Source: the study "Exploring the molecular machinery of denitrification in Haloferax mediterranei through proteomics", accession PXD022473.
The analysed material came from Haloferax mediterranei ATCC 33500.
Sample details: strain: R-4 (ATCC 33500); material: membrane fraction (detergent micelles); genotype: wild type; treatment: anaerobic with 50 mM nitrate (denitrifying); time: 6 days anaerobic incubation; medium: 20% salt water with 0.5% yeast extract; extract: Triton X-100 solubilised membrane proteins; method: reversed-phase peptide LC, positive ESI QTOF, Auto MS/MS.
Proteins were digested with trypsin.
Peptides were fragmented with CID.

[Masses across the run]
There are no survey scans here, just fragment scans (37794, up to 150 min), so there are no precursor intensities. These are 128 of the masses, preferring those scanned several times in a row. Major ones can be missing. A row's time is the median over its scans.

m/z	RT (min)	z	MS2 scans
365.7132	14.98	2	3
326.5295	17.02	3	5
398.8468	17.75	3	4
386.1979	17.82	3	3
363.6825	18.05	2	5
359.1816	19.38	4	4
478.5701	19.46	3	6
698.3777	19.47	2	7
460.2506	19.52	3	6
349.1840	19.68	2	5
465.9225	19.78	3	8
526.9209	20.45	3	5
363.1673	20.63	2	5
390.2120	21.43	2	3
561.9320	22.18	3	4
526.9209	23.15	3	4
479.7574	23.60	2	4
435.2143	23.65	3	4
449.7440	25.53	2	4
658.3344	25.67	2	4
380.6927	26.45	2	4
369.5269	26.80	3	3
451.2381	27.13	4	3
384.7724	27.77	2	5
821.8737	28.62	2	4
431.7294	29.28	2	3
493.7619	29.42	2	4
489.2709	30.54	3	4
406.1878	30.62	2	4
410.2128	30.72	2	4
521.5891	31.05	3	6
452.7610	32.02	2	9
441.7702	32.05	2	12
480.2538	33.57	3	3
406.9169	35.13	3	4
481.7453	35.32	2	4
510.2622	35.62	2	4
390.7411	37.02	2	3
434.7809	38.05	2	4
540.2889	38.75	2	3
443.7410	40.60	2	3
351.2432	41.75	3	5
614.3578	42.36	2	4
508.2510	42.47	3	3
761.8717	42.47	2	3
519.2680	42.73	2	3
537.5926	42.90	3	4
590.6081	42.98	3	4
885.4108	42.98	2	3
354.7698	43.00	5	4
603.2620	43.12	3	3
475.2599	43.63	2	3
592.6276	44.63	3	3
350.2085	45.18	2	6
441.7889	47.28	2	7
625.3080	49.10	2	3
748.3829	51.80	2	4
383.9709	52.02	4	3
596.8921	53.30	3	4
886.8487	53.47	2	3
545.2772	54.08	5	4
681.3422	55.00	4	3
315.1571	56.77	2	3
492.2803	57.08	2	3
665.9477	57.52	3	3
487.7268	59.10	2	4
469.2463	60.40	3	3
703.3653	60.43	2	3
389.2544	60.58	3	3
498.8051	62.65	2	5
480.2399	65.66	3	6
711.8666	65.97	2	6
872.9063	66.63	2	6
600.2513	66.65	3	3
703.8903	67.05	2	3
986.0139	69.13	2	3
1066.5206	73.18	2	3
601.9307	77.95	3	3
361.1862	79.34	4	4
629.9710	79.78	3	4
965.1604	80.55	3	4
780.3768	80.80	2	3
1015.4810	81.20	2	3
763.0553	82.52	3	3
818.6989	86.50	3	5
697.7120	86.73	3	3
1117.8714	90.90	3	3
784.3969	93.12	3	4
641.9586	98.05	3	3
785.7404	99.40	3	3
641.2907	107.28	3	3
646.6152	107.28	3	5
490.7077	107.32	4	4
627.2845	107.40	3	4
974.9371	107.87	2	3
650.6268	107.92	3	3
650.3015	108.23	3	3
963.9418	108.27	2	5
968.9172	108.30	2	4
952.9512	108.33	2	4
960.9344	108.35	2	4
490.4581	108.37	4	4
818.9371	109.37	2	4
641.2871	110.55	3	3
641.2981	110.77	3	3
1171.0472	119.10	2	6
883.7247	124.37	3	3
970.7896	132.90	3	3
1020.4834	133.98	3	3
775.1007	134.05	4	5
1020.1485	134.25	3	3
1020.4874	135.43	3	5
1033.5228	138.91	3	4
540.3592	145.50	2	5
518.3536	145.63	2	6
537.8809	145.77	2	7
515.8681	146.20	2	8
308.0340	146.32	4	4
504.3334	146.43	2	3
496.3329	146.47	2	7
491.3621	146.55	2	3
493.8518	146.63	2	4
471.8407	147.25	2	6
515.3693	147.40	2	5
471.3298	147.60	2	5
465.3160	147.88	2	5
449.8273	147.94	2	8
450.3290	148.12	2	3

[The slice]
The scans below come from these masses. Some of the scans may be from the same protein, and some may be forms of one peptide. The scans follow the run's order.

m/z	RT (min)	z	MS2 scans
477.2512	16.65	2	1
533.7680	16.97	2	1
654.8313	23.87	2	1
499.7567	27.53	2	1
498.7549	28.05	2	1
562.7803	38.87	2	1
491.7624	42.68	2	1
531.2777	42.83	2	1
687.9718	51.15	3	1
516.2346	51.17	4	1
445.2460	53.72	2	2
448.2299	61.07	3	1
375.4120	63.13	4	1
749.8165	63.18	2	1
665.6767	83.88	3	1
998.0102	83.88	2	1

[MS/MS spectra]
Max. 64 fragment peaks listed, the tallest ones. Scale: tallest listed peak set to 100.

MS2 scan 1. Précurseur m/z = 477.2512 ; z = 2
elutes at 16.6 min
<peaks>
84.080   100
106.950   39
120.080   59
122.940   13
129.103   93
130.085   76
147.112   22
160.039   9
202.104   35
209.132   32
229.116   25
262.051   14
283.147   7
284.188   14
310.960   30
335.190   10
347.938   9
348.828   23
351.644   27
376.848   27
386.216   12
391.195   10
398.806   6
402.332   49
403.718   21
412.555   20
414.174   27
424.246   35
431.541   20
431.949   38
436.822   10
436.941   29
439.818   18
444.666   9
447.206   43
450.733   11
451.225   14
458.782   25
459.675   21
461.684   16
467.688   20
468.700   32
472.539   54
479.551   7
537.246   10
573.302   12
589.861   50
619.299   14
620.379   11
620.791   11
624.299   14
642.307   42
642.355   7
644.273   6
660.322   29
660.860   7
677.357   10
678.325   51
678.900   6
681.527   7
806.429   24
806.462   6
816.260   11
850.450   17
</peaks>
What it could be:
#1 FKDLDSTK (probable)
Protein: Dipeptide/oligopeptide/nickel ABC transporter periplasmic substrate-binding protein (C439_05115, M0J317)
Peak assignments:
<peaks>
84.080   100 <imm(K-NH3)>
106.950   39 <unassigned>
120.080   59 <imm(F)>
122.940   13 <unassigned>
129.103   93 <y1-H2O>
130.085   76 <y1-NH3>
147.112   22 <y1>
160.039   9 <unassigned>
202.104   35 <unassigned>
209.132   32 <unassigned>
229.116   25 <unassigned>
262.051   14 <unassigned>
283.147   7 <unassigned>
284.188   14 <unassigned>
310.960   30 <unassigned>
335.190   10 <y3>
347.938   9 <unassigned>
348.828   23 <unassigned>
351.644   27 <unassigned>
376.848   27 <unassigned>
386.216   12 <unassigned>
391.195   10 <b3>
398.806   6 <unassigned>
402.332   49 <unassigned>
403.718   21 <y7++>
412.555   20 <unassigned>
414.174   27 <unassigned>
424.246   35 <unassigned>
431.541   20 <unassigned>
431.949   38 <unassigned>
436.822   10 <unassigned>
436.941   29 <unassigned>
439.818   18 <unassigned>
444.666   9 <unassigned>
447.206   43 <unassigned>
450.733   11 <unassigned>
451.225   14 <unassigned>
458.782   25 <unassigned>
459.675   21 <unassigned>
461.684   16 <unassigned>
467.688   20 <unassigned>
468.700   32 <unassigned>
472.539   54 <unassigned>
479.551   7 <unassigned>
537.246   10 <unassigned>
573.302   12 <unassigned>
589.861   50 <unassigned>
619.299   14 <b5>
620.379   11 <unassigned>
620.791   11 <unassigned>
624.299   14 <unassigned>
642.307   42 <unassigned>
642.355   7 <unassigned>
644.273   6 <unassigned>
660.322   29 <y6-H2O>
660.860   7 <unassigned>
677.357   10 <unassigned>
678.325   51 <y6>
678.900   6 <unassigned>
681.527   7 <unassigned>
806.429   24 <y7>
806.462   6 <unassigned>
816.260   11 <unassigned>
850.450   17 <unassigned>
</peaks>

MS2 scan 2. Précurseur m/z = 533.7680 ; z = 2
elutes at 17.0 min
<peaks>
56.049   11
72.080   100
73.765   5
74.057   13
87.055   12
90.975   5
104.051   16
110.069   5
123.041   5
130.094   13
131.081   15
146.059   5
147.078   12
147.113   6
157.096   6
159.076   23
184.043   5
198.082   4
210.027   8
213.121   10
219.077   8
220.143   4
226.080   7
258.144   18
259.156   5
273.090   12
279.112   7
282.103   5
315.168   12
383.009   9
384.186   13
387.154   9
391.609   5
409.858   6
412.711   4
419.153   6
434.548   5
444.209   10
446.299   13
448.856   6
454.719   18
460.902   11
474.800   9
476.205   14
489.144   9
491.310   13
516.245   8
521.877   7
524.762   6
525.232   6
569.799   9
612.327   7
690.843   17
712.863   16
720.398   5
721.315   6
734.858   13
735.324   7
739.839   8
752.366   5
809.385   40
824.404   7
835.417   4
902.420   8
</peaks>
What it could be:
#1 TGVGENYGAAK (probable)
Protein: Dipeptide/oligopeptide/nickel ABC transporter periplasmic substrate-binding protein (C439_05115, M0J317)
Peak assignments:
<peaks>
56.049   11 <unassigned>
72.080   100 <imm(V)>
73.765   5 <unassigned>
74.057   13 <unassigned>
87.055   12 <imm(N)>
90.975   5 <unassigned>
104.051   16 <unassigned>
110.069   5 <unassigned>
123.041   5 <unassigned>
130.094   13 <unassigned>
131.081   15 <a2>
146.059   5 <unassigned>
147.078   12 <unassigned>
147.113   6 <y1>
157.096   6 <unassigned>
159.076   23 <b2>
184.043   5 <unassigned>
198.082   4 <unassigned>
210.027   8 <unassigned>
213.121   10 <unassigned>
219.077   8 <unassigned>
220.143   4 <unassigned>
226.080   7 <unassigned>
258.144   18 <b3>
259.156   5 <unassigned>
273.090   12 <unassigned>
279.112   7 <unassigned>
282.103   5 <unassigned>
315.168   12 <b4>
383.009   9 <unassigned>
384.186   13 <unassigned>
387.154   9 <unassigned>
391.609   5 <unassigned>
409.858   6 <unassigned>
412.711   4 <unassigned>
419.153   6 <unassigned>
434.548   5 <unassigned>
444.209   10 <b5>
446.299   13 <unassigned>
448.856   6 <unassigned>
454.719   18 <y9++>
460.902   11 <unassigned>
474.800   9 <unassigned>
476.205   14 <unassigned>
489.144   9 <unassigned>
491.310   13 <unassigned>
516.245   8 <unassigned>
521.877   7 <unassigned>
524.762   6 <p-H2O++>
525.232   6 <unassigned>
569.799   9 <unassigned>
612.327   7 <unassigned>
690.843   17 <unassigned>
712.863   16 <unassigned>
720.398   5 <unassigned>
721.315   6 <b7>
734.858   13 <unassigned>
735.324   7 <y7-NH3>
739.839   8 <unassigned>
752.366   5 <y7>
809.385   40 <y8>
824.404   7 <unassigned>
835.417   4 <unassigned>
902.420   8 <unassigned>
</peaks>

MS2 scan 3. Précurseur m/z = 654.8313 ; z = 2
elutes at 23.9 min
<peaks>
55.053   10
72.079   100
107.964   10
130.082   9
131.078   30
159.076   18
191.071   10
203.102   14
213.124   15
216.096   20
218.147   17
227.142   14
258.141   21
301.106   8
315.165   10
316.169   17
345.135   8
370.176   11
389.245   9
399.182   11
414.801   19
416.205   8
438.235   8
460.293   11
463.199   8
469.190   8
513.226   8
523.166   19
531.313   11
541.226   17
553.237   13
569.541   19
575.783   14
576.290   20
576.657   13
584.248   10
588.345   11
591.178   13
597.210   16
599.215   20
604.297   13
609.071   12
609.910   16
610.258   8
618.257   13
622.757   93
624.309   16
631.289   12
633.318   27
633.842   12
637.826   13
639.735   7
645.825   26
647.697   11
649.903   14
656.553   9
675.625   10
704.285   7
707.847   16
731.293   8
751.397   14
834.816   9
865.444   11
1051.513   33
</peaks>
Against scan 2, the neutral mass is about 242.13 Da heavier. The peaks in common include that scan's b2, b3 and b4. Shifted by that mass, divided by the ion's charge: scan 2's y1 to 389.245 (y3 here), y8 to 1051.513 (y10 here), y9++ to 575.783 (y11++ here).
What it could be:
#1 TGVGENYGAAK[Carbamyl]AK (probable)
Protein: Dipeptide/oligopeptide/nickel ABC transporter periplasmic substrate-binding protein (C439_05115, M0J317)
Peak assignments:
<peaks>
55.053   10 <unassigned>
72.079   100 <imm(V)>
107.964   10 <unassigned>
130.082   9 <unassigned>
131.078   30 <a2>
159.076   18 <b2>
191.071   10 <unassigned>
203.102   14 <unassigned>
213.124   15 <unassigned>
216.096   20 <unassigned>
218.147   17 <y2>
227.142   14 <unassigned>
258.141   21 <b3>
301.106   8 <unassigned>
315.165   10 <b4>
316.169   17 <unassigned>
345.135   8 <unassigned>
370.176   11 <unassigned>
389.245   9 <y3>
399.182   11 <unassigned>
414.801   19 <unassigned>
416.205   8 <unassigned>
438.235   8 <unassigned>
460.293   11 <y4>
463.199   8 <unassigned>
469.190   8 <unassigned>
513.226   8 <unassigned>
523.166   19 <unassigned>
531.313   11 <y5>
541.226   17 <b6-NH3>
553.237   13 <unassigned>
569.541   19 <unassigned>
575.783   14 <y11++>
576.290   20 <unassigned>
576.657   13 <unassigned>
584.248   10 <unassigned>
588.345   11 <y6>
591.178   13 <unassigned>
597.210   16 <unassigned>
599.215   20 <unassigned>
604.297   13 <y12++>
609.071   12 <unassigned>
609.910   16 <unassigned>
610.258   8 <unassigned>
618.257   13 <unassigned>
622.757   93 <unassigned>
624.309   16 <unassigned>
631.289   12 <unassigned>
633.318   27 <unassigned>
633.842   12 <unassigned>
637.826   13 <unassigned>
639.735   7 <unassigned>
645.825   26 <p-H2O++>
647.697   11 <unassigned>
649.903   14 <unassigned>
656.553   9 <unassigned>
675.625   10 <unassigned>
704.285   7 <b7-NH3>
707.847   16 <unassigned>
731.293   8 <unassigned>
751.397   14 <y7>
834.816   9 <unassigned>
865.444   11 <y8>
1051.513   33 <y10>
</peaks>

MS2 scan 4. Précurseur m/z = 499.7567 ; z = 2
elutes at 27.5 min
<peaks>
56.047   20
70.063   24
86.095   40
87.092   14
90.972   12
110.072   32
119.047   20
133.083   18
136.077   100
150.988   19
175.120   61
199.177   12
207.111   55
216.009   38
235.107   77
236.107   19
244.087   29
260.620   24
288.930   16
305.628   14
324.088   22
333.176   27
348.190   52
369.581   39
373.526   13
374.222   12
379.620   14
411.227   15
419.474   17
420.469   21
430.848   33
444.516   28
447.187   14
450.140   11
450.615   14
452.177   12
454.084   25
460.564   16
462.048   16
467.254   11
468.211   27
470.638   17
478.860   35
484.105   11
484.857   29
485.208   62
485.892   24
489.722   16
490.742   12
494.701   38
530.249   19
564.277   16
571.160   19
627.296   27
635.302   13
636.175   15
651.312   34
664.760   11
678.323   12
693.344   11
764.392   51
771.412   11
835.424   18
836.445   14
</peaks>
What it could be:
#1 YALSM[Oxidation]GVNK (probable)
Protein: Dipeptide/oligopeptide/nickel ABC transporter periplasmic substrate-binding protein (C439_05115, M0J317)
Peak assignments:
<peaks>
56.047   20 <unassigned>
70.063   24 <unassigned>
86.095   40 <imm(L/I)>
87.092   14 <unassigned>
90.972   12 <unassigned>
110.072   32 <unassigned>
119.047   20 <unassigned>
133.083   18 <unassigned>
136.077   100 <imm(Y)>
150.988   19 <unassigned>
175.120   61 <unassigned>
199.177   12 <unassigned>
207.111   55 <a2>
216.009   38 <unassigned>
235.107   77 <b2>
236.107   19 <b2 13C>
244.087   29 <unassigned>
260.620   24 <unassigned>
288.930   16 <unassigned>
305.628   14 <unassigned>
324.088   22 <unassigned>
333.176   27 <unassigned>
348.190   52 <b3>
369.581   39 <unassigned>
373.526   13 <unassigned>
374.222   12 <unassigned>
379.620   14 <unassigned>
411.227   15 <unassigned>
419.474   17 <unassigned>
420.469   21 <unassigned>
430.848   33 <unassigned>
444.516   28 <unassigned>
447.187   14 <unassigned>
450.140   11 <unassigned>
450.615   14 <unassigned>
452.177   12 <unassigned>
454.084   25 <unassigned>
460.564   16 <unassigned>
462.048   16 <unassigned>
467.254   11 <unassigned>
468.211   27 <unassigned>
470.638   17 <unassigned>
478.860   35 <unassigned>
484.105   11 <unassigned>
484.857   29 <unassigned>
485.208   62 <unassigned>
485.892   24 <unassigned>
489.722   16 <unassigned>
490.742   12 <p-H2O++>
494.701   38 <unassigned>
530.249   19 <unassigned>
564.277   16 <y5>
571.160   19 <unassigned>
627.296   27 <unassigned>
635.302   13 <unassigned>
636.175   15 <unassigned>
651.312   34 <y6>
664.760   11 <unassigned>
678.323   12 <unassigned>
693.344   11 <unassigned>
764.392   51 <y7>
771.412   11 <unassigned>
835.424   18 <y8>
836.445   14 <unassigned>
</peaks>

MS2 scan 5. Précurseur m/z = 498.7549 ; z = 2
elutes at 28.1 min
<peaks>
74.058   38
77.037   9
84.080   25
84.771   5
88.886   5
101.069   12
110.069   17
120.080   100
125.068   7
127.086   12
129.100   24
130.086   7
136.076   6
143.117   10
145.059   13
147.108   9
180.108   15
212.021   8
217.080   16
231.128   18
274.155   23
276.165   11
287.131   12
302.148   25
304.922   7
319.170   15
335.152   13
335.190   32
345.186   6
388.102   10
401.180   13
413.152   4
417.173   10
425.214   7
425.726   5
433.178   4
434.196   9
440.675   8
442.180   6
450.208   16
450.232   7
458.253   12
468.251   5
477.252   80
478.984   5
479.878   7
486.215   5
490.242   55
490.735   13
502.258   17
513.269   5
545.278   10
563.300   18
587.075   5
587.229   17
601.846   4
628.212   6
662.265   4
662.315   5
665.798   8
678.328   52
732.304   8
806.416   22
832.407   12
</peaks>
Against scan 1, this peptide measures about 43.01 Da heavier. Shared peaks include that scan's y3 and y6. Moved by the same mass, divided by the ion's charge: that scan's b3 to 434.196, b5 to 662.315, y7++ to 425.214.
What it could be:
#1 FK[Carbamyl]DLDSTK (likely)
#2 [Carbamyl]-FKDLDSTK (unlikely)
Protein: Dipeptide/oligopeptide/nickel ABC transporter periplasmic substrate-binding protein (C439_05115, M0J317)
Peak assignments (top candidate):
<peaks>
74.058   38 <unassigned>
77.037   9 <unassigned>
84.080   25 <imm(K-NH3)>
84.771   5 <unassigned>
88.886   5 <unassigned>
101.069   12 <unassigned>
110.069   17 <unassigned>
120.080   100 <imm(F)>
125.068   7 <unassigned>
127.086   12 <unassigned>
129.100   24 <y1-H2O>
130.086   7 <y1-NH3>
136.076   6 <unassigned>
143.117   10 <unassigned>
145.059   13 <unassigned>
147.108   9 <unassigned>
180.108   15 <unassigned>
212.021   8 <unassigned>
217.080   16 <unassigned>
231.128   18 <y2-NH3>
274.155   23 <unassigned>
276.165   11 <unassigned>
287.131   12 <unassigned>
302.148   25 <b2-NH3>
304.922   7 <unassigned>
319.170   15 <b2>
335.152   13 <unassigned>
335.190   32 <y3>
345.186   6 <unassigned>
388.102   10 <unassigned>
401.180   13 <unassigned>
413.152   4 <unassigned>
417.173   10 <b3-NH3>
425.214   7 <y7++>
425.726   5 <unassigned>
433.178   4 <unassigned>
434.196   9 <b3>
440.675   8 <unassigned>
442.180   6 <unassigned>
450.208   16 <y4>
450.232   7 <unassigned>
458.253   12 <unassigned>
468.251   5 <unassigned>
477.252   80 <unassigned>
478.984   5 <unassigned>
479.878   7 <unassigned>
486.215   5 <unassigned>
490.242   55 <p-NH3++>
490.735   13 <unassigned>
502.258   17 <unassigned>
513.269   5 <unassigned>
545.278   10 <y5-H2O>
563.300   18 <y5>
587.075   5 <unassigned>
587.229   17 <unassigned>
601.846   4 <unassigned>
628.212   6 <unassigned>
662.265   4 <unassigned>
662.315   5 <b5>
665.798   8 <unassigned>
678.328   52 <y6>
732.304   8 <b6-NH3>
806.416   22 <unassigned>
832.407   12 <y7-NH3>
</peaks>

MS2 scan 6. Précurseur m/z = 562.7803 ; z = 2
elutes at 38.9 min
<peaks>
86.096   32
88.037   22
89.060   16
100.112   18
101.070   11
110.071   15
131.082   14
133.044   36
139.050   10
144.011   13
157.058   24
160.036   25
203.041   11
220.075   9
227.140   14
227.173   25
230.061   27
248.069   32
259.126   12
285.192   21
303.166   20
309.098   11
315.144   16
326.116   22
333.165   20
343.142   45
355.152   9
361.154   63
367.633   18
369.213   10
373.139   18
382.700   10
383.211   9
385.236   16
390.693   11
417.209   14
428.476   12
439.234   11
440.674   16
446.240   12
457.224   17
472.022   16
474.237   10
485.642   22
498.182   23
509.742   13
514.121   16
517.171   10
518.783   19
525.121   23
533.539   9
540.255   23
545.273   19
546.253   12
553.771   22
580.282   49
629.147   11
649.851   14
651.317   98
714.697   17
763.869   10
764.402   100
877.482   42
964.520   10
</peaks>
What it could be:
#1 C[Carbamidomethyl]SILAYNQR (confident)
Protein: Dipeptide/oligopeptide/nickel ABC transporter periplasmic substrate-binding protein (C439_05115, M0J317)
Peak assignments:
<peaks>
86.096   32 <imm(L/I)>
88.037   22 <unassigned>
89.060   16 <unassigned>
100.112   18 <unassigned>
101.070   11 <imm(Q)>
110.071   15 <unassigned>
131.082   14 <unassigned>
133.044   36 <a1>
139.050   10 <unassigned>
144.011   13 <unassigned>
157.058   24 <unassigned>
160.036   25 <unassigned>
203.041   11 <unassigned>
220.075   9 <a2>
227.140   14 <unassigned>
227.173   25 <internal-IL>
230.061   27 <b2-H2O>
248.069   32 <b2>
259.126   12 <unassigned>
285.192   21 <unassigned>
303.166   20 <unassigned>
309.098   11 <unassigned>
315.144   16 <unassigned>
326.116   22 <unassigned>
333.165   20 <unassigned>
343.142   45 <b3-H2O>
355.152   9 <unassigned>
361.154   63 <b3>
367.633   18 <unassigned>
369.213   10 <unassigned>
373.139   18 <unassigned>
382.700   10 <y6++>
383.211   9 <unassigned>
385.236   16 <unassigned>
390.693   11 <unassigned>
417.209   14 <unassigned>
428.476   12 <unassigned>
439.234   11 <unassigned>
440.674   16 <unassigned>
446.240   12 <a4>
457.224   17 <unassigned>
472.022   16 <unassigned>
474.237   10 <b4>
485.642   22 <unassigned>
498.182   23 <unassigned>
509.742   13 <unassigned>
514.121   16 <unassigned>
517.171   10 <unassigned>
518.783   19 <unassigned>
525.121   23 <unassigned>
533.539   9 <unassigned>
540.255   23 <unassigned>
545.273   19 <b5>
546.253   12 <unassigned>
553.771   22 <p-H2O++>
580.282   49 <y4>
629.147   11 <unassigned>
649.851   14 <unassigned>
651.317   98 <y5>
714.697   17 <unassigned>
763.869   10 <unassigned>
764.402   100 <y6>
877.482   42 <y7>
964.520   10 <y8>
</peaks>

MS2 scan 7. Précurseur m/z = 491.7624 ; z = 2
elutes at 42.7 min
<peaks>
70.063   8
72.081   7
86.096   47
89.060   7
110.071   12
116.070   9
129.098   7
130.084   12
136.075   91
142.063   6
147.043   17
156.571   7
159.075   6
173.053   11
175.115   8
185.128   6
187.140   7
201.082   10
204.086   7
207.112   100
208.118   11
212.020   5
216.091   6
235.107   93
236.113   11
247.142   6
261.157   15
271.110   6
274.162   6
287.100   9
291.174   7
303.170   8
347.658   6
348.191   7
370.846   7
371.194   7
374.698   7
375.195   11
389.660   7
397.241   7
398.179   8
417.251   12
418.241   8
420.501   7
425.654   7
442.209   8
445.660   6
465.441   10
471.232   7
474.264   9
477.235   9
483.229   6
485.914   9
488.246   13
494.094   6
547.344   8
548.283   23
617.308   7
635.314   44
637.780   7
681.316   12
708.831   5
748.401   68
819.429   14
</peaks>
Against scan 4, this peptide measures about 15.99 Da lighter. The peaks in common include scan 4's b2 and b3. Moved by the same mass: scan 4's y5 to 548.283, y6 to 635.314, y7 to 748.401, y8 to 819.429.
What it could be:
#1 YALSMGVNK (probable)
Protein: Dipeptide/oligopeptide/nickel ABC transporter periplasmic substrate-binding protein (C439_05115, M0J317)
Peak assignments:
<peaks>
70.063   8 <unassigned>
72.081   7 <imm(V)>
86.096   47 <imm(L/I)>
89.060   7 <unassigned>
110.071   12 <unassigned>
116.070   9 <unassigned>
129.098   7 <unassigned>
130.084   12 <y1-NH3>
136.075   91 <imm(Y)>
142.063   6 <unassigned>
147.043   17 <unassigned>
156.571   7 <unassigned>
159.075   6 <unassigned>
173.053   11 <unassigned>
175.115   8 <unassigned>
185.128   6 <internal-AL>
187.140   7 <unassigned>
201.082   10 <unassigned>
204.086   7 <unassigned>
207.112   100 <a2>
208.118   11 <a2 13C>
212.020   5 <unassigned>
216.091   6 <unassigned>
235.107   93 <b2>
236.113   11 <unassigned>
247.142   6 <unassigned>
261.157   15 <y2>
271.110   6 <unassigned>
274.162   6 <unassigned>
287.100   9 <unassigned>
291.174   7 <unassigned>
303.170   8 <unassigned>
347.658   6 <unassigned>
348.191   7 <b3>
370.846   7 <unassigned>
371.194   7 <unassigned>
374.698   7 <y7++>
375.195   11 <unassigned>
389.660   7 <unassigned>
397.241   7 <unassigned>
398.179   8 <unassigned>
417.251   12 <y4>
418.241   8 <unassigned>
420.501   7 <unassigned>
425.654   7 <unassigned>
442.209   8 <unassigned>
445.660   6 <unassigned>
465.441   10 <unassigned>
471.232   7 <unassigned>
474.264   9 <unassigned>
477.235   9 <unassigned>
483.229   6 <unassigned>
485.914   9 <unassigned>
488.246   13 <unassigned>
494.094   6 <unassigned>
547.344   8 <unassigned>
548.283   23 <y5>
617.308   7 <y6-H2O>
635.314   44 <y6>
637.780   7 <unassigned>
681.316   12 <unassigned>
708.831   5 <unassigned>
748.401   68 <y7>
819.429   14 <y8>
</peaks>

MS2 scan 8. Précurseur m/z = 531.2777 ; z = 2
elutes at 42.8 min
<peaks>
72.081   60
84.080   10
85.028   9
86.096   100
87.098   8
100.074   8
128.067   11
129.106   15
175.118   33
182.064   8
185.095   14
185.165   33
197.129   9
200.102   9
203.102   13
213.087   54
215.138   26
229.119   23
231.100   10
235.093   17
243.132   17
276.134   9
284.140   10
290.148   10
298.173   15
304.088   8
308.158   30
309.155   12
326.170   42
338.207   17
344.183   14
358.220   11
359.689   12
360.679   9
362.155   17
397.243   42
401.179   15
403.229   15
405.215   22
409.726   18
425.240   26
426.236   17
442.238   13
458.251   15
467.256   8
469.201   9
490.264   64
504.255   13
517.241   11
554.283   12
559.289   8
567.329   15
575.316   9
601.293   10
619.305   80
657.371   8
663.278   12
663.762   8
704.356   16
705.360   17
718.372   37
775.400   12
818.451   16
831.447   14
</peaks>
What it could be:
#1 ETIVESIDR (confident)
Protein: Dipeptide/oligopeptide/nickel ABC transporter periplasmic substrate-binding protein (C439_05115, M0J317)
Peak assignments:
<peaks>
72.081   60 <imm(V)>
84.080   10 <unassigned>
85.028   9 <unassigned>
86.096   100 <imm(L/I)>
87.098   8 <unassigned>
100.074   8 <unassigned>
128.067   11 <unassigned>
129.106   15 <unassigned>
175.118   33 <y1>
182.064   8 <unassigned>
185.095   14 <unassigned>
185.165   33 <unassigned>
197.129   9 <internal-TI-H2O>
200.102   9 <unassigned>
203.102   13 <a2>
213.087   54 <b2-H2O>
215.138   26 <internal-TI>
229.119   23 <internal-VE>
231.100   10 <b2>
235.093   17 <unassigned>
243.132   17 <unassigned>
276.134   9 <unassigned>
284.140   10 <unassigned>
290.148   10 <y2>
298.173   15 <unassigned>
304.088   8 <unassigned>
308.158   30 <unassigned>
309.155   12 <unassigned>
326.170   42 <b3-H2O>
338.207   17 <unassigned>
344.183   14 <b3>
358.220   11 <unassigned>
359.689   12 <y6++>
360.679   9 <unassigned>
362.155   17 <unassigned>
397.243   42 <unassigned>
401.179   15 <unassigned>
403.229   15 <y3>
405.215   22 <unassigned>
409.726   18 <unassigned>
425.240   26 <b4-H2O>
426.236   17 <unassigned>
442.238   13 <unassigned>
458.251   15 <y8-NH3++>
467.256   8 <unassigned>
469.201   9 <unassigned>
490.264   64 <y4>
504.255   13 <unassigned>
517.241   11 <unassigned>
554.283   12 <b5-H2O>
559.289   8 <unassigned>
567.329   15 <unassigned>
575.316   9 <unassigned>
601.293   10 <y5-H2O>
619.305   80 <y5>
657.371   8 <unassigned>
663.278   12 <unassigned>
663.762   8 <unassigned>
704.356   16 <unassigned>
705.360   17 <unassigned>
718.372   37 <y6>
775.400   12 <unassigned>
818.451   16 <unassigned>
831.447   14 <y7>
</peaks>

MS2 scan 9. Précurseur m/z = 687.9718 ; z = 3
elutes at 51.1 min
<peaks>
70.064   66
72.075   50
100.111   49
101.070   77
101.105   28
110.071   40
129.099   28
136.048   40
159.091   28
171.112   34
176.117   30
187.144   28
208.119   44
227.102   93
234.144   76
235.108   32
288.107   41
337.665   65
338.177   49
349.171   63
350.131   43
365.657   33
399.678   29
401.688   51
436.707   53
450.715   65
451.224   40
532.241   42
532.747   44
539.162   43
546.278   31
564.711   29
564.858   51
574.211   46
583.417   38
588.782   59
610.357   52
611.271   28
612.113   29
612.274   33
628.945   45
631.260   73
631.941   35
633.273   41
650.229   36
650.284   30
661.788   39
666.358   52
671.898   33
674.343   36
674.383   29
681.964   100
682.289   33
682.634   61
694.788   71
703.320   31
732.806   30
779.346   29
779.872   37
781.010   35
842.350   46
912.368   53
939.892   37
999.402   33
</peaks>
What it could be:
#1 VAHTHQPEYSDWFDDSK (confident)
Protein: Dipeptide/oligopeptide/nickel ABC transporter periplasmic substrate-binding protein (C439_05115, M0J317)
Peak assignments:
<peaks>
70.064   66 <imm(P)>
72.075   50 <unassigned>
100.111   49 <unassigned>
101.070   77 <imm(Q)>
101.105   28 <unassigned>
110.071   40 <imm(H)>
129.099   28 <unassigned>
136.048   40 <unassigned>
159.091   28 <imm(W)>
171.112   34 <b2>
176.117   30 <unassigned>
187.144   28 <unassigned>
208.119   44 <unassigned>
227.102   93 <unassigned>
234.144   76 <y2>
235.108   32 <unassigned>
288.107   41 <unassigned>
337.665   65 <b6++>
338.177   49 <unassigned>
349.171   63 <y3>
350.131   43 <unassigned>
365.657   33 <unassigned>
399.678   29 <unassigned>
401.688   51 <unassigned>
436.707   53 <unassigned>
450.715   65 <b8++>
451.224   40 <unassigned>
532.241   42 <b9++>
532.747   44 <b9++ 13C>
539.162   43 <unassigned>
546.278   31 <b5>
564.711   29 <unassigned>
564.858   51 <unassigned>
574.211   46 <unassigned>
583.417   38 <unassigned>
588.782   59 <unassigned>
610.357   52 <unassigned>
611.271   28 <y5>
612.113   29 <unassigned>
612.274   33 <unassigned>
628.945   45 <unassigned>
631.260   73 <y15+++>
631.941   35 <unassigned>
633.273   41 <b11++>
650.229   36 <unassigned>
650.284   30 <unassigned>
661.788   39 <unassigned>
666.358   52 <unassigned>
671.898   33 <unassigned>
674.343   36 <b6>
674.383   29 <unassigned>
681.964   100 <p-H2O+++>
682.289   33 <p-NH3+++>
682.634   61 <unassigned>
694.788   71 <y11++>
703.320   31 <unassigned>
732.806   30 <unassigned>
779.346   29 <y6-H2O>
779.872   37 <unassigned>
781.010   35 <unassigned>
842.350   46 <unassigned>
912.368   53 <y7>
939.892   37 <unassigned>
999.402   33 <y8>
</peaks>

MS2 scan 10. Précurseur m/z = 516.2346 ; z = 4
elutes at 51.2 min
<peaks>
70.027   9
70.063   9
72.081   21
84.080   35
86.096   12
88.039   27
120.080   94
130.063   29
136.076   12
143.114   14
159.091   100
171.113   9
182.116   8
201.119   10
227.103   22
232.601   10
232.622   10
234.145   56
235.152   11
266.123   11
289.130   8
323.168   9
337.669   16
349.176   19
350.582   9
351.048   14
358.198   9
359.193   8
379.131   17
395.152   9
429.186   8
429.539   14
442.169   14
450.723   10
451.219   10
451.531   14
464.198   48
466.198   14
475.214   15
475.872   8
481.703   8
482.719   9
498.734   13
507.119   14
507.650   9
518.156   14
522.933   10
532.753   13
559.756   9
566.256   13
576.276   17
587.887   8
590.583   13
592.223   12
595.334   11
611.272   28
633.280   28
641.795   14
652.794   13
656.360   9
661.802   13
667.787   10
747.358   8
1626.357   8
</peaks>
The same neutral mass as scan 9, in a different charge state and at about the same time. Recurring here: that scan's b2, b6++, b8++, b11++, y2, y3 and y5.
What it could be:
#1 VAHTHQPEYSDWFDDSK (probable)
Protein: Dipeptide/oligopeptide/nickel ABC transporter periplasmic substrate-binding protein (C439_05115, M0J317)
Peak assignments:
<peaks>
70.027   9 <unassigned>
70.063   9 <imm(P)>
72.081   21 <imm(V)>
84.080   35 <imm(K-NH3)>
86.096   12 <unassigned>
88.039   27 <imm(D)>
120.080   94 <imm(F)>
130.063   29 <unassigned>
136.076   12 <imm(Y)>
143.114   14 <unassigned>
159.091   100 <imm(W)>
171.113   9 <b2>
182.116   8 <unassigned>
201.119   10 <unassigned>
227.103   22 <internal-PE>
232.601   10 <y4++>
232.622   10 <unassigned>
234.145   56 <y2>
235.152   11 <unassigned>
266.123   11 <internal-HQ>
289.130   8 <unassigned>
323.168   9 <unassigned>
337.669   16 <b6++>
349.176   19 <y3>
350.582   9 <unassigned>
351.048   14 <unassigned>
358.198   9 <unassigned>
359.193   8 <unassigned>
379.131   17 <unassigned>
395.152   9 <unassigned>
429.186   8 <unassigned>
429.539   14 <unassigned>
442.169   14 <unassigned>
450.723   10 <b8++>
451.219   10 <unassigned>
451.531   14 <unassigned>
464.198   48 <y4>
466.198   14 <unassigned>
475.214   15 <unassigned>
475.872   8 <unassigned>
481.703   8 <unassigned>
482.719   9 <unassigned>
498.734   13 <unassigned>
507.119   14 <unassigned>
507.650   9 <unassigned>
518.156   14 <unassigned>
522.933   10 <unassigned>
532.753   13 <unassigned>
559.756   9 <unassigned>
566.256   13 <unassigned>
576.276   17 <unassigned>
587.887   8 <unassigned>
590.583   13 <unassigned>
592.223   12 <internal-PEYSD>
595.334   11 <unassigned>
611.272   28 <y5>
633.280   28 <b11++>
641.795   14 <unassigned>
652.794   13 <unassigned>
656.360   9 <unassigned>
661.802   13 <unassigned>
667.787   10 <unassigned>
747.358   8 <unassigned>
1626.357   8 <unassigned>
</peaks>

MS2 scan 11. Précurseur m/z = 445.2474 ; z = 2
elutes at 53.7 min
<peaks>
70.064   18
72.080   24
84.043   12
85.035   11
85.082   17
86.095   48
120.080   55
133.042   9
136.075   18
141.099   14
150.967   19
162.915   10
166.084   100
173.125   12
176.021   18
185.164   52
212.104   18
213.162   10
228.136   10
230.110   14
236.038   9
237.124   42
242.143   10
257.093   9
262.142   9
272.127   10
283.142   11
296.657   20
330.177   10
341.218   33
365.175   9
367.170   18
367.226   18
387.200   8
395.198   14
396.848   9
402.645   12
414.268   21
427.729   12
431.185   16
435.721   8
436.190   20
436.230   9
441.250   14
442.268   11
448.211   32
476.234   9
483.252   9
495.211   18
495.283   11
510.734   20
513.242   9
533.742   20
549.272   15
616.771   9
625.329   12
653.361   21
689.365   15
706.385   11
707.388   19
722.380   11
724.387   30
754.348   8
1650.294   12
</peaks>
What it could be:
#1 VIQTPNAF (probable)
Protein: Dipeptide/oligopeptide/nickel ABC transporter periplasmic substrate-binding protein (C439_05115, M0J317)
Peak assignments:
<peaks>
70.064   18 <imm(P)>
72.080   24 <imm(V)>
84.043   12 <imm(Q-NH3)>
85.035   11 <unassigned>
85.082   17 <unassigned>
86.095   48 <imm(L/I)>
120.080   55 <imm(F)>
133.042   9 <unassigned>
136.075   18 <unassigned>
141.099   14 <unassigned>
150.967   19 <unassigned>
162.915   10 <unassigned>
166.084   100 <y1>
173.125   12 <unassigned>
176.021   18 <unassigned>
185.164   52 <a2>
212.104   18 <internal-PN>
213.162   10 <b2>
228.136   10 <unassigned>
230.110   14 <unassigned>
236.038   9 <unassigned>
237.124   42 <y2>
242.143   10 <unassigned>
257.093   9 <unassigned>
262.142   9 <unassigned>
272.127   10 <unassigned>
283.142   11 <internal-PNA>
296.657   20 <unassigned>
330.177   10 <unassigned>
341.218   33 <b3>
365.175   9 <unassigned>
367.170   18 <unassigned>
367.226   18 <unassigned>
387.200   8 <unassigned>
395.198   14 <unassigned>
396.848   9 <unassigned>
402.645   12 <unassigned>
414.268   21 <a4>
427.729   12 <unassigned>
431.185   16 <y4-NH3>
435.721   8 <unassigned>
436.190   20 <unassigned>
436.230   9 <p-H2O++>
441.250   14 <unassigned>
442.268   11 <b4>
448.211   32 <y4>
476.234   9 <unassigned>
483.252   9 <unassigned>
495.211   18 <unassigned>
495.283   11 <unassigned>
510.734   20 <unassigned>
513.242   9 <unassigned>
533.742   20 <unassigned>
549.272   15 <y5>
616.771   9 <unassigned>
625.329   12 <unassigned>
653.361   21 <b6>
689.365   15 <unassigned>
706.385   11 <b7-H2O>
707.388   19 <unassigned>
722.380   11 <unassigned>
724.387   30 <b7>
754.348   8 <unassigned>
1650.294   12 <unassigned>
</peaks>

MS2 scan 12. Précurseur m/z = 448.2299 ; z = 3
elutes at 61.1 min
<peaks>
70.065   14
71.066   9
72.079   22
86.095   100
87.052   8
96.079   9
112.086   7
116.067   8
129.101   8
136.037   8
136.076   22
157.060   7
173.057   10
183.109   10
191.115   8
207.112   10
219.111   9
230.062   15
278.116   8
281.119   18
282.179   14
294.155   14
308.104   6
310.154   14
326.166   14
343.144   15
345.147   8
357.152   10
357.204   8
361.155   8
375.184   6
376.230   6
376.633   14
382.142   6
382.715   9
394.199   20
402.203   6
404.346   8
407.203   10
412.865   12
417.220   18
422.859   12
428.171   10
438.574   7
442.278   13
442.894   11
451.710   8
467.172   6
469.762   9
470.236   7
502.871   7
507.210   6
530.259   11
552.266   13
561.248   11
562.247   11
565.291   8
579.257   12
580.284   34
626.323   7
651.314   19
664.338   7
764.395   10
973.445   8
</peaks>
Against scan 6, this peptide measures about 218.12 Da heavier. Recurring here: that scan's y4, y5 and y6.
What it could be:
#1 AFC[Carbamidomethyl]SILAYNQR (probable)
Protein: Dipeptide/oligopeptide/nickel ABC transporter periplasmic substrate-binding protein (C439_05115, M0J317)
Peak assignments:
<peaks>
70.065   14 <unassigned>
71.066   9 <unassigned>
72.079   22 <unassigned>
86.095   100 <imm(L/I)>
87.052   8 <unassigned>
96.079   9 <unassigned>
112.086   7 <imm(R-NH3)>
116.067   8 <unassigned>
129.101   8 <unassigned>
136.037   8 <unassigned>
136.076   22 <imm(Y)>
157.060   7 <unassigned>
173.057   10 <unassigned>
183.109   10 <unassigned>
191.115   8 <a2>
207.112   10 <unassigned>
219.111   9 <b2>
230.062   15 <unassigned>
278.116   8 <unassigned>
281.119   18 <unassigned>
282.179   14 <unassigned>
294.155   14 <unassigned>
308.104   6 <unassigned>
310.154   14 <unassigned>
326.166   14 <y5++>
343.144   15 <internal-C[Carbamidomethyl]SI-H2O>
345.147   8 <unassigned>
357.152   10 <unassigned>
357.204   8 <unassigned>
361.155   8 <internal-C[Carbamidomethyl]SI>
375.184   6 <unassigned>
376.230   6 <unassigned>
376.633   14 <unassigned>
382.142   6 <unassigned>
382.715   9 <unassigned>
394.199   20 <unassigned>
402.203   6 <unassigned>
404.346   8 <unassigned>
407.203   10 <unassigned>
412.865   12 <unassigned>
417.220   18 <y3>
422.859   12 <unassigned>
428.171   10 <unassigned>
438.574   7 <unassigned>
442.278   13 <unassigned>
442.894   11 <unassigned>
451.710   8 <unassigned>
467.172   6 <unassigned>
469.762   9 <unassigned>
470.236   7 <unassigned>
502.871   7 <unassigned>
507.210   6 <unassigned>
530.259   11 <unassigned>
552.266   13 <unassigned>
561.248   11 <b5-H2O>
562.247   11 <unassigned>
565.291   8 <unassigned>
579.257   12 <b5>
580.284   34 <y4>
626.323   7 <unassigned>
651.314   19 <y5>
664.338   7 <unassigned>
764.395   10 <y6>
973.445   8 <unassigned>
</peaks>

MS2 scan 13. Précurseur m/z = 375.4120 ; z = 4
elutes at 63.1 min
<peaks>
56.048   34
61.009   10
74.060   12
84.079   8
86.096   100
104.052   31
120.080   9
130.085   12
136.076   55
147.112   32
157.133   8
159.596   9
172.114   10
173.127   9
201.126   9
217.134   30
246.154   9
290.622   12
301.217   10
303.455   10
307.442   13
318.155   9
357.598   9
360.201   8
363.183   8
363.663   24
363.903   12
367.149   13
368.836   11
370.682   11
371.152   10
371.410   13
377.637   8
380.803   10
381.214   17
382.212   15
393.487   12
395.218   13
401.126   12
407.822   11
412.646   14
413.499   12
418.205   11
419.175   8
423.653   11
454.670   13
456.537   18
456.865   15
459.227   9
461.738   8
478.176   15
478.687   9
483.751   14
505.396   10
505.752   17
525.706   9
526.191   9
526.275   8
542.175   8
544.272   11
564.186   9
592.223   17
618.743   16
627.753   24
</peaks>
What it could be:
#1 MLADNLSGDYSFK and a calcium ion in place of two protons (+37.947 Da), position not fixed by the fragments (probable)
Protein: Dipeptide/oligopeptide/nickel ABC transporter periplasmic substrate-binding protein (C439_05115, M0J317)
Peak assignments:
<peaks>
56.048   34 <unassigned>
61.009   10 <unassigned>
74.060   12 <y1++>
84.079   8 <imm(K-NH3)>
86.096   100 <imm(L/I)>
104.052   31 <imm(M)>
120.080   9 <imm(F)>
130.085   12 <y1-NH3>
136.076   55 <imm(Y)>
147.112   32 <y1>
157.133   8 <unassigned>
159.596   9 <unassigned>
172.114   10 <unassigned>
173.127   9 <unassigned>
201.126   9 <unassigned>
217.134   30 <a2>
246.154   9 <unassigned>
290.622   12 <unassigned>
301.217   10 <unassigned>
303.455   10 <unassigned>
307.442   13 <unassigned>
318.155   9 <unassigned>
357.598   9 <unassigned>
360.201   8 <unassigned>
363.183   8 <unassigned>
363.663   24 <unassigned>
363.903   12 <unassigned>
367.149   13 <unassigned>
368.836   11 <unassigned>
370.682   11 <unassigned>
371.152   10 <p-NH3++++>
371.410   13 <unassigned>
377.637   8 <y6++>
380.803   10 <unassigned>
381.214   17 <y3>
382.212   15 <unassigned>
393.487   12 <unassigned>
395.218   13 <unassigned>
401.126   12 <unassigned>
407.822   11 <unassigned>
412.646   14 <y7-NH3++>
413.499   12 <unassigned>
418.205   11 <unassigned>
419.175   8 <unassigned>
423.653   11 <unassigned>
454.670   13 <unassigned>
456.537   18 <unassigned>
456.865   15 <unassigned>
459.227   9 <unassigned>
461.738   8 <unassigned>
478.176   15 <unassigned>
478.687   9 <unassigned>
483.751   14 <unassigned>
505.396   10 <unassigned>
505.752   17 <unassigned>
525.706   9 <y9-H2O++>
526.191   9 <unassigned>
526.275   8 <y4-H2O>
542.175   8 <unassigned>
544.272   11 <y4>
564.186   9 <unassigned>
592.223   17 <y10++>
618.743   16 <y11-H2O++>
627.753   24 <y11++>
</peaks>

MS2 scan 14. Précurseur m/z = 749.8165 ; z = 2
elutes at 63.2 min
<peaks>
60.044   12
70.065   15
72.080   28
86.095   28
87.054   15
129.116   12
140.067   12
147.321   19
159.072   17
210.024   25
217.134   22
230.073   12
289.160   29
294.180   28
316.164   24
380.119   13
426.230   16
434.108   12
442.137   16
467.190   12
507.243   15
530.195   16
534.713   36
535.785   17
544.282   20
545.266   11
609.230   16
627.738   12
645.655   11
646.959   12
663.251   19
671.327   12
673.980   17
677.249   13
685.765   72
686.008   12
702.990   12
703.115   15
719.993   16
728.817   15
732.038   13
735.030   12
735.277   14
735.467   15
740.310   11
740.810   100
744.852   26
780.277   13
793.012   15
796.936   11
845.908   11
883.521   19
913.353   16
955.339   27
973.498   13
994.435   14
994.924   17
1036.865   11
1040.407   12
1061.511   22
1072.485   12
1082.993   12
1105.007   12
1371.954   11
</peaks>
What it could be: unidentified

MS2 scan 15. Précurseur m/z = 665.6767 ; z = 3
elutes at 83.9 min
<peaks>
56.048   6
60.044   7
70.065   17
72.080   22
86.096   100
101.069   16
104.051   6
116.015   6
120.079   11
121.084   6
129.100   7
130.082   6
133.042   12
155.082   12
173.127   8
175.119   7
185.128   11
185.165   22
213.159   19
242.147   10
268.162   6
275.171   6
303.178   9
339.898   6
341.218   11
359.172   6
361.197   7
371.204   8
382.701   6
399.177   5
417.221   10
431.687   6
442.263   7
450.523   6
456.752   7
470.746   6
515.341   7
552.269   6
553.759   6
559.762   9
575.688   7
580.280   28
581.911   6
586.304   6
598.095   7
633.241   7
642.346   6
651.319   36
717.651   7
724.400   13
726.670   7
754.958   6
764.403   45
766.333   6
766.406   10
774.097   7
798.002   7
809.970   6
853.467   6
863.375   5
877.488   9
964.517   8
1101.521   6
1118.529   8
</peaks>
Compared with scan 12, this peptide measures about 652.34 Da heavier. Recurring here: scan 12's y3, y4, y5 and y6.
What it could be:
#1 VIQTPNAFC[Carbamidomethyl]SILAYNQR (confident)
Protein: Dipeptide/oligopeptide/nickel ABC transporter periplasmic substrate-binding protein (C439_05115, M0J317)
Peak assignments:
<peaks>
56.048   6 <unassigned>
60.044   7 <imm(S)>
70.065   17 <imm(P)>
72.080   22 <imm(V)>
86.096   100 <imm(L/I)>
101.069   16 <imm(Q)>
104.051   6 <unassigned>
116.015   6 <unassigned>
120.079   11 <imm(F)>
121.084   6 <unassigned>
129.100   7 <unassigned>
130.082   6 <unassigned>
133.042   12 <imm(C(cam))>
155.082   12 <unassigned>
173.127   8 <unassigned>
175.119   7 <y1>
185.128   11 <internal-LA>
185.165   22 <a2>
213.159   19 <b2>
242.147   10 <internal-IQ>
268.162   6 <unassigned>
275.171   6 <unassigned>
303.178   9 <y2>
339.898   6 <unassigned>
341.218   11 <b3>
359.172   6 <unassigned>
361.197   7 <unassigned>
371.204   8 <unassigned>
382.701   6 <y6++>
399.177   5 <unassigned>
417.221   10 <y3>
431.687   6 <unassigned>
442.263   7 <b4>
450.523   6 <unassigned>
456.752   7 <unassigned>
470.746   6 <unassigned>
515.341   7 <unassigned>
552.269   6 <y14+++>
553.759   6 <unassigned>
559.762   9 <unassigned>
575.688   7 <unassigned>
580.280   28 <y4>
581.911   6 <unassigned>
586.304   6 <unassigned>
598.095   7 <unassigned>
633.241   7 <unassigned>
642.346   6 <unassigned>
651.319   36 <y5>
717.651   7 <unassigned>
724.400   13 <b7>
726.670   7 <unassigned>
754.958   6 <unassigned>
764.403   45 <y6>
766.333   6 <unassigned>
766.406   10 <unassigned>
774.097   7 <unassigned>
798.002   7 <unassigned>
809.970   6 <unassigned>
853.467   6 <unassigned>
863.375   5 <unassigned>
877.488   9 <y7>
964.517   8 <y8>
1101.521   6 <unassigned>
1118.529   8 <b10>
</peaks>

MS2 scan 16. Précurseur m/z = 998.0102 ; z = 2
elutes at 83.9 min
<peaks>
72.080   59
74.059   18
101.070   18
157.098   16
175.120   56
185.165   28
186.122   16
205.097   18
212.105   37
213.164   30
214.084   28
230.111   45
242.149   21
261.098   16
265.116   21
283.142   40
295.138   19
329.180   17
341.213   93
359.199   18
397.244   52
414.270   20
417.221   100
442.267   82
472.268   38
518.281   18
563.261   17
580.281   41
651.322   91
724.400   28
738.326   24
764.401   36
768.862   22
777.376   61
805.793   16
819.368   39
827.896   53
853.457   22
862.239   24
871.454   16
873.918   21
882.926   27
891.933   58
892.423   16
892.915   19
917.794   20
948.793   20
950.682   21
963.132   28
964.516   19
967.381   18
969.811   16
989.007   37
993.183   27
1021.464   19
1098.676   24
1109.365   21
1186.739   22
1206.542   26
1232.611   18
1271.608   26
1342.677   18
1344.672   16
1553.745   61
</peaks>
The same neutral mass as scan 15, in a different charge state and at about the same time. The peaks in common include scan 15's b4, b7, y1, y3, y4, y5, y6 and y8.
What it could be:
#1 VIQTPNAFC[Carbamidomethyl]SILAYNQR (confident)
Protein: Dipeptide/oligopeptide/nickel ABC transporter periplasmic substrate-binding protein (C439_05115, M0J317)
Peak assignments:
<peaks>
72.080   59 <imm(V)>
74.059   18 <imm(T)>
101.070   18 <imm(Q)>
157.098   16 <unassigned>
175.120   56 <y1>
185.165   28 <a2>
186.122   16 <unassigned>
205.097   18 <unassigned>
212.105   37 <unassigned>
213.164   30 <b2>
214.084   28 <unassigned>
230.111   45 <internal-QT>
242.149   21 <internal-IQ>
261.098   16 <unassigned>
265.116   21 <unassigned>
283.142   40 <unassigned>
295.138   19 <unassigned>
329.180   17 <unassigned>
341.213   93 <b3>
359.199   18 <unassigned>
397.244   52 <unassigned>
414.270   20 <a4>
417.221   100 <y3>
442.267   82 <b4>
472.268   38 <unassigned>
518.281   18 <unassigned>
563.261   17 <y4-NH3>
580.281   41 <y4>
651.322   91 <y5>
724.400   28 <b7>
738.326   24 <unassigned>
764.401   36 <y6>
768.862   22 <y13-NH3++>
777.376   61 <y13++>
805.793   16 <unassigned>
819.368   39 <unassigned>
827.896   53 <y14++>
853.457   22 <b8-H2O>
862.239   24 <unassigned>
871.454   16 <b8>
873.918   21 <unassigned>
882.926   27 <y15-H2O++>
891.933   58 <y15++>
892.423   16 <unassigned>
892.915   19 <unassigned>
917.794   20 <unassigned>
948.793   20 <unassigned>
950.682   21 <unassigned>
963.132   28 <unassigned>
964.516   19 <y8>
967.381   18 <unassigned>
969.811   16 <unassigned>
989.007   37 <p-H2O++>
993.183   27 <unassigned>
1021.464   19 <unassigned>
1098.676   24 <unassigned>
1109.365   21 <unassigned>
1186.739   22 <unassigned>
1206.542   26 <unassigned>
1232.611   18 <unassigned>
1271.608   26 <y10>
1342.677   18 <y11>
1344.672   16 <b12>
1553.745   61 <y13>
</peaks>

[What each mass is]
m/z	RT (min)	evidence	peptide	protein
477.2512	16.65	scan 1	FKDLDSTK	Dipeptide/oligopeptide/nickel ABC transporter periplasmic substrate-binding protein (M0J317)
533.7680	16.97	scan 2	TGVGENYGAAK	Dipeptide/oligopeptide/nickel ABC transporter periplasmic substrate-binding protein (M0J317)
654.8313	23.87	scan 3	TGVGENYGAAK[Carbamyl]AK	Dipeptide/oligopeptide/nickel ABC transporter periplasmic substrate-binding protein (M0J317)
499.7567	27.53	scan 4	YALSM[Oxidation]GVNK	Dipeptide/oligopeptide/nickel ABC transporter periplasmic substrate-binding protein (M0J317)
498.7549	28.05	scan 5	FK[Carbamyl]DLDSTK (site uncertain)	Dipeptide/oligopeptide/nickel ABC transporter periplasmic substrate-binding protein (M0J317)
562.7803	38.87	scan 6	C[Carbamidomethyl]SILAYNQR	Dipeptide/oligopeptide/nickel ABC transporter periplasmic substrate-binding protein (M0J317)
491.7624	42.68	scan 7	YALSMGVNK	Dipeptide/oligopeptide/nickel ABC transporter periplasmic substrate-binding protein (M0J317)
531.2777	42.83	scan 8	ETIVESIDR	Dipeptide/oligopeptide/nickel ABC transporter periplasmic substrate-binding protein (M0J317)
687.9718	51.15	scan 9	VAHTHQPEYSDWFDDSK	Dipeptide/oligopeptide/nickel ABC transporter periplasmic substrate-binding protein (M0J317)
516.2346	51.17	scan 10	VAHTHQPEYSDWFDDSK	Dipeptide/oligopeptide/nickel ABC transporter periplasmic substrate-binding protein (M0J317)
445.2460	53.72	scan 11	VIQTPNAF	Dipeptide/oligopeptide/nickel ABC transporter periplasmic substrate-binding protein (M0J317)
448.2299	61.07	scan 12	AFC[Carbamidomethyl]SILAYNQR	Dipeptide/oligopeptide/nickel ABC transporter periplasmic substrate-binding protein (M0J317)
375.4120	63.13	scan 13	MLADNLSGDYSFK plus a calcium ion in place of two protons (+37.947 Da), site not determined	Dipeptide/oligopeptide/nickel ABC transporter periplasmic substrate-binding protein (M0J317)
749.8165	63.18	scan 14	not assigned	-
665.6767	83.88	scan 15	VIQTPNAFC[Carbamidomethyl]SILAYNQR	Dipeptide/oligopeptide/nickel ABC transporter periplasmic substrate-binding protein (M0J317)
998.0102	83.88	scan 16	VIQTPNAFC[Carbamidomethyl]SILAYNQR	Dipeptide/oligopeptide/nickel ABC transporter periplasmic substrate-binding protein (M0J317)

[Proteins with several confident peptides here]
- Scans 1, 2, 3, 4, 5, 6, 7, 8, 9, 10, 11, 12, 13, 15 and 16: 11 peptides of Dipeptide/oligopeptide/nickel ABC transporter periplasmic substrate-binding protein (C439_05115, M0J317). These scans cover residues 498-522, 536-553, 558-574, 578-590 and 592-604 of its 604 residues.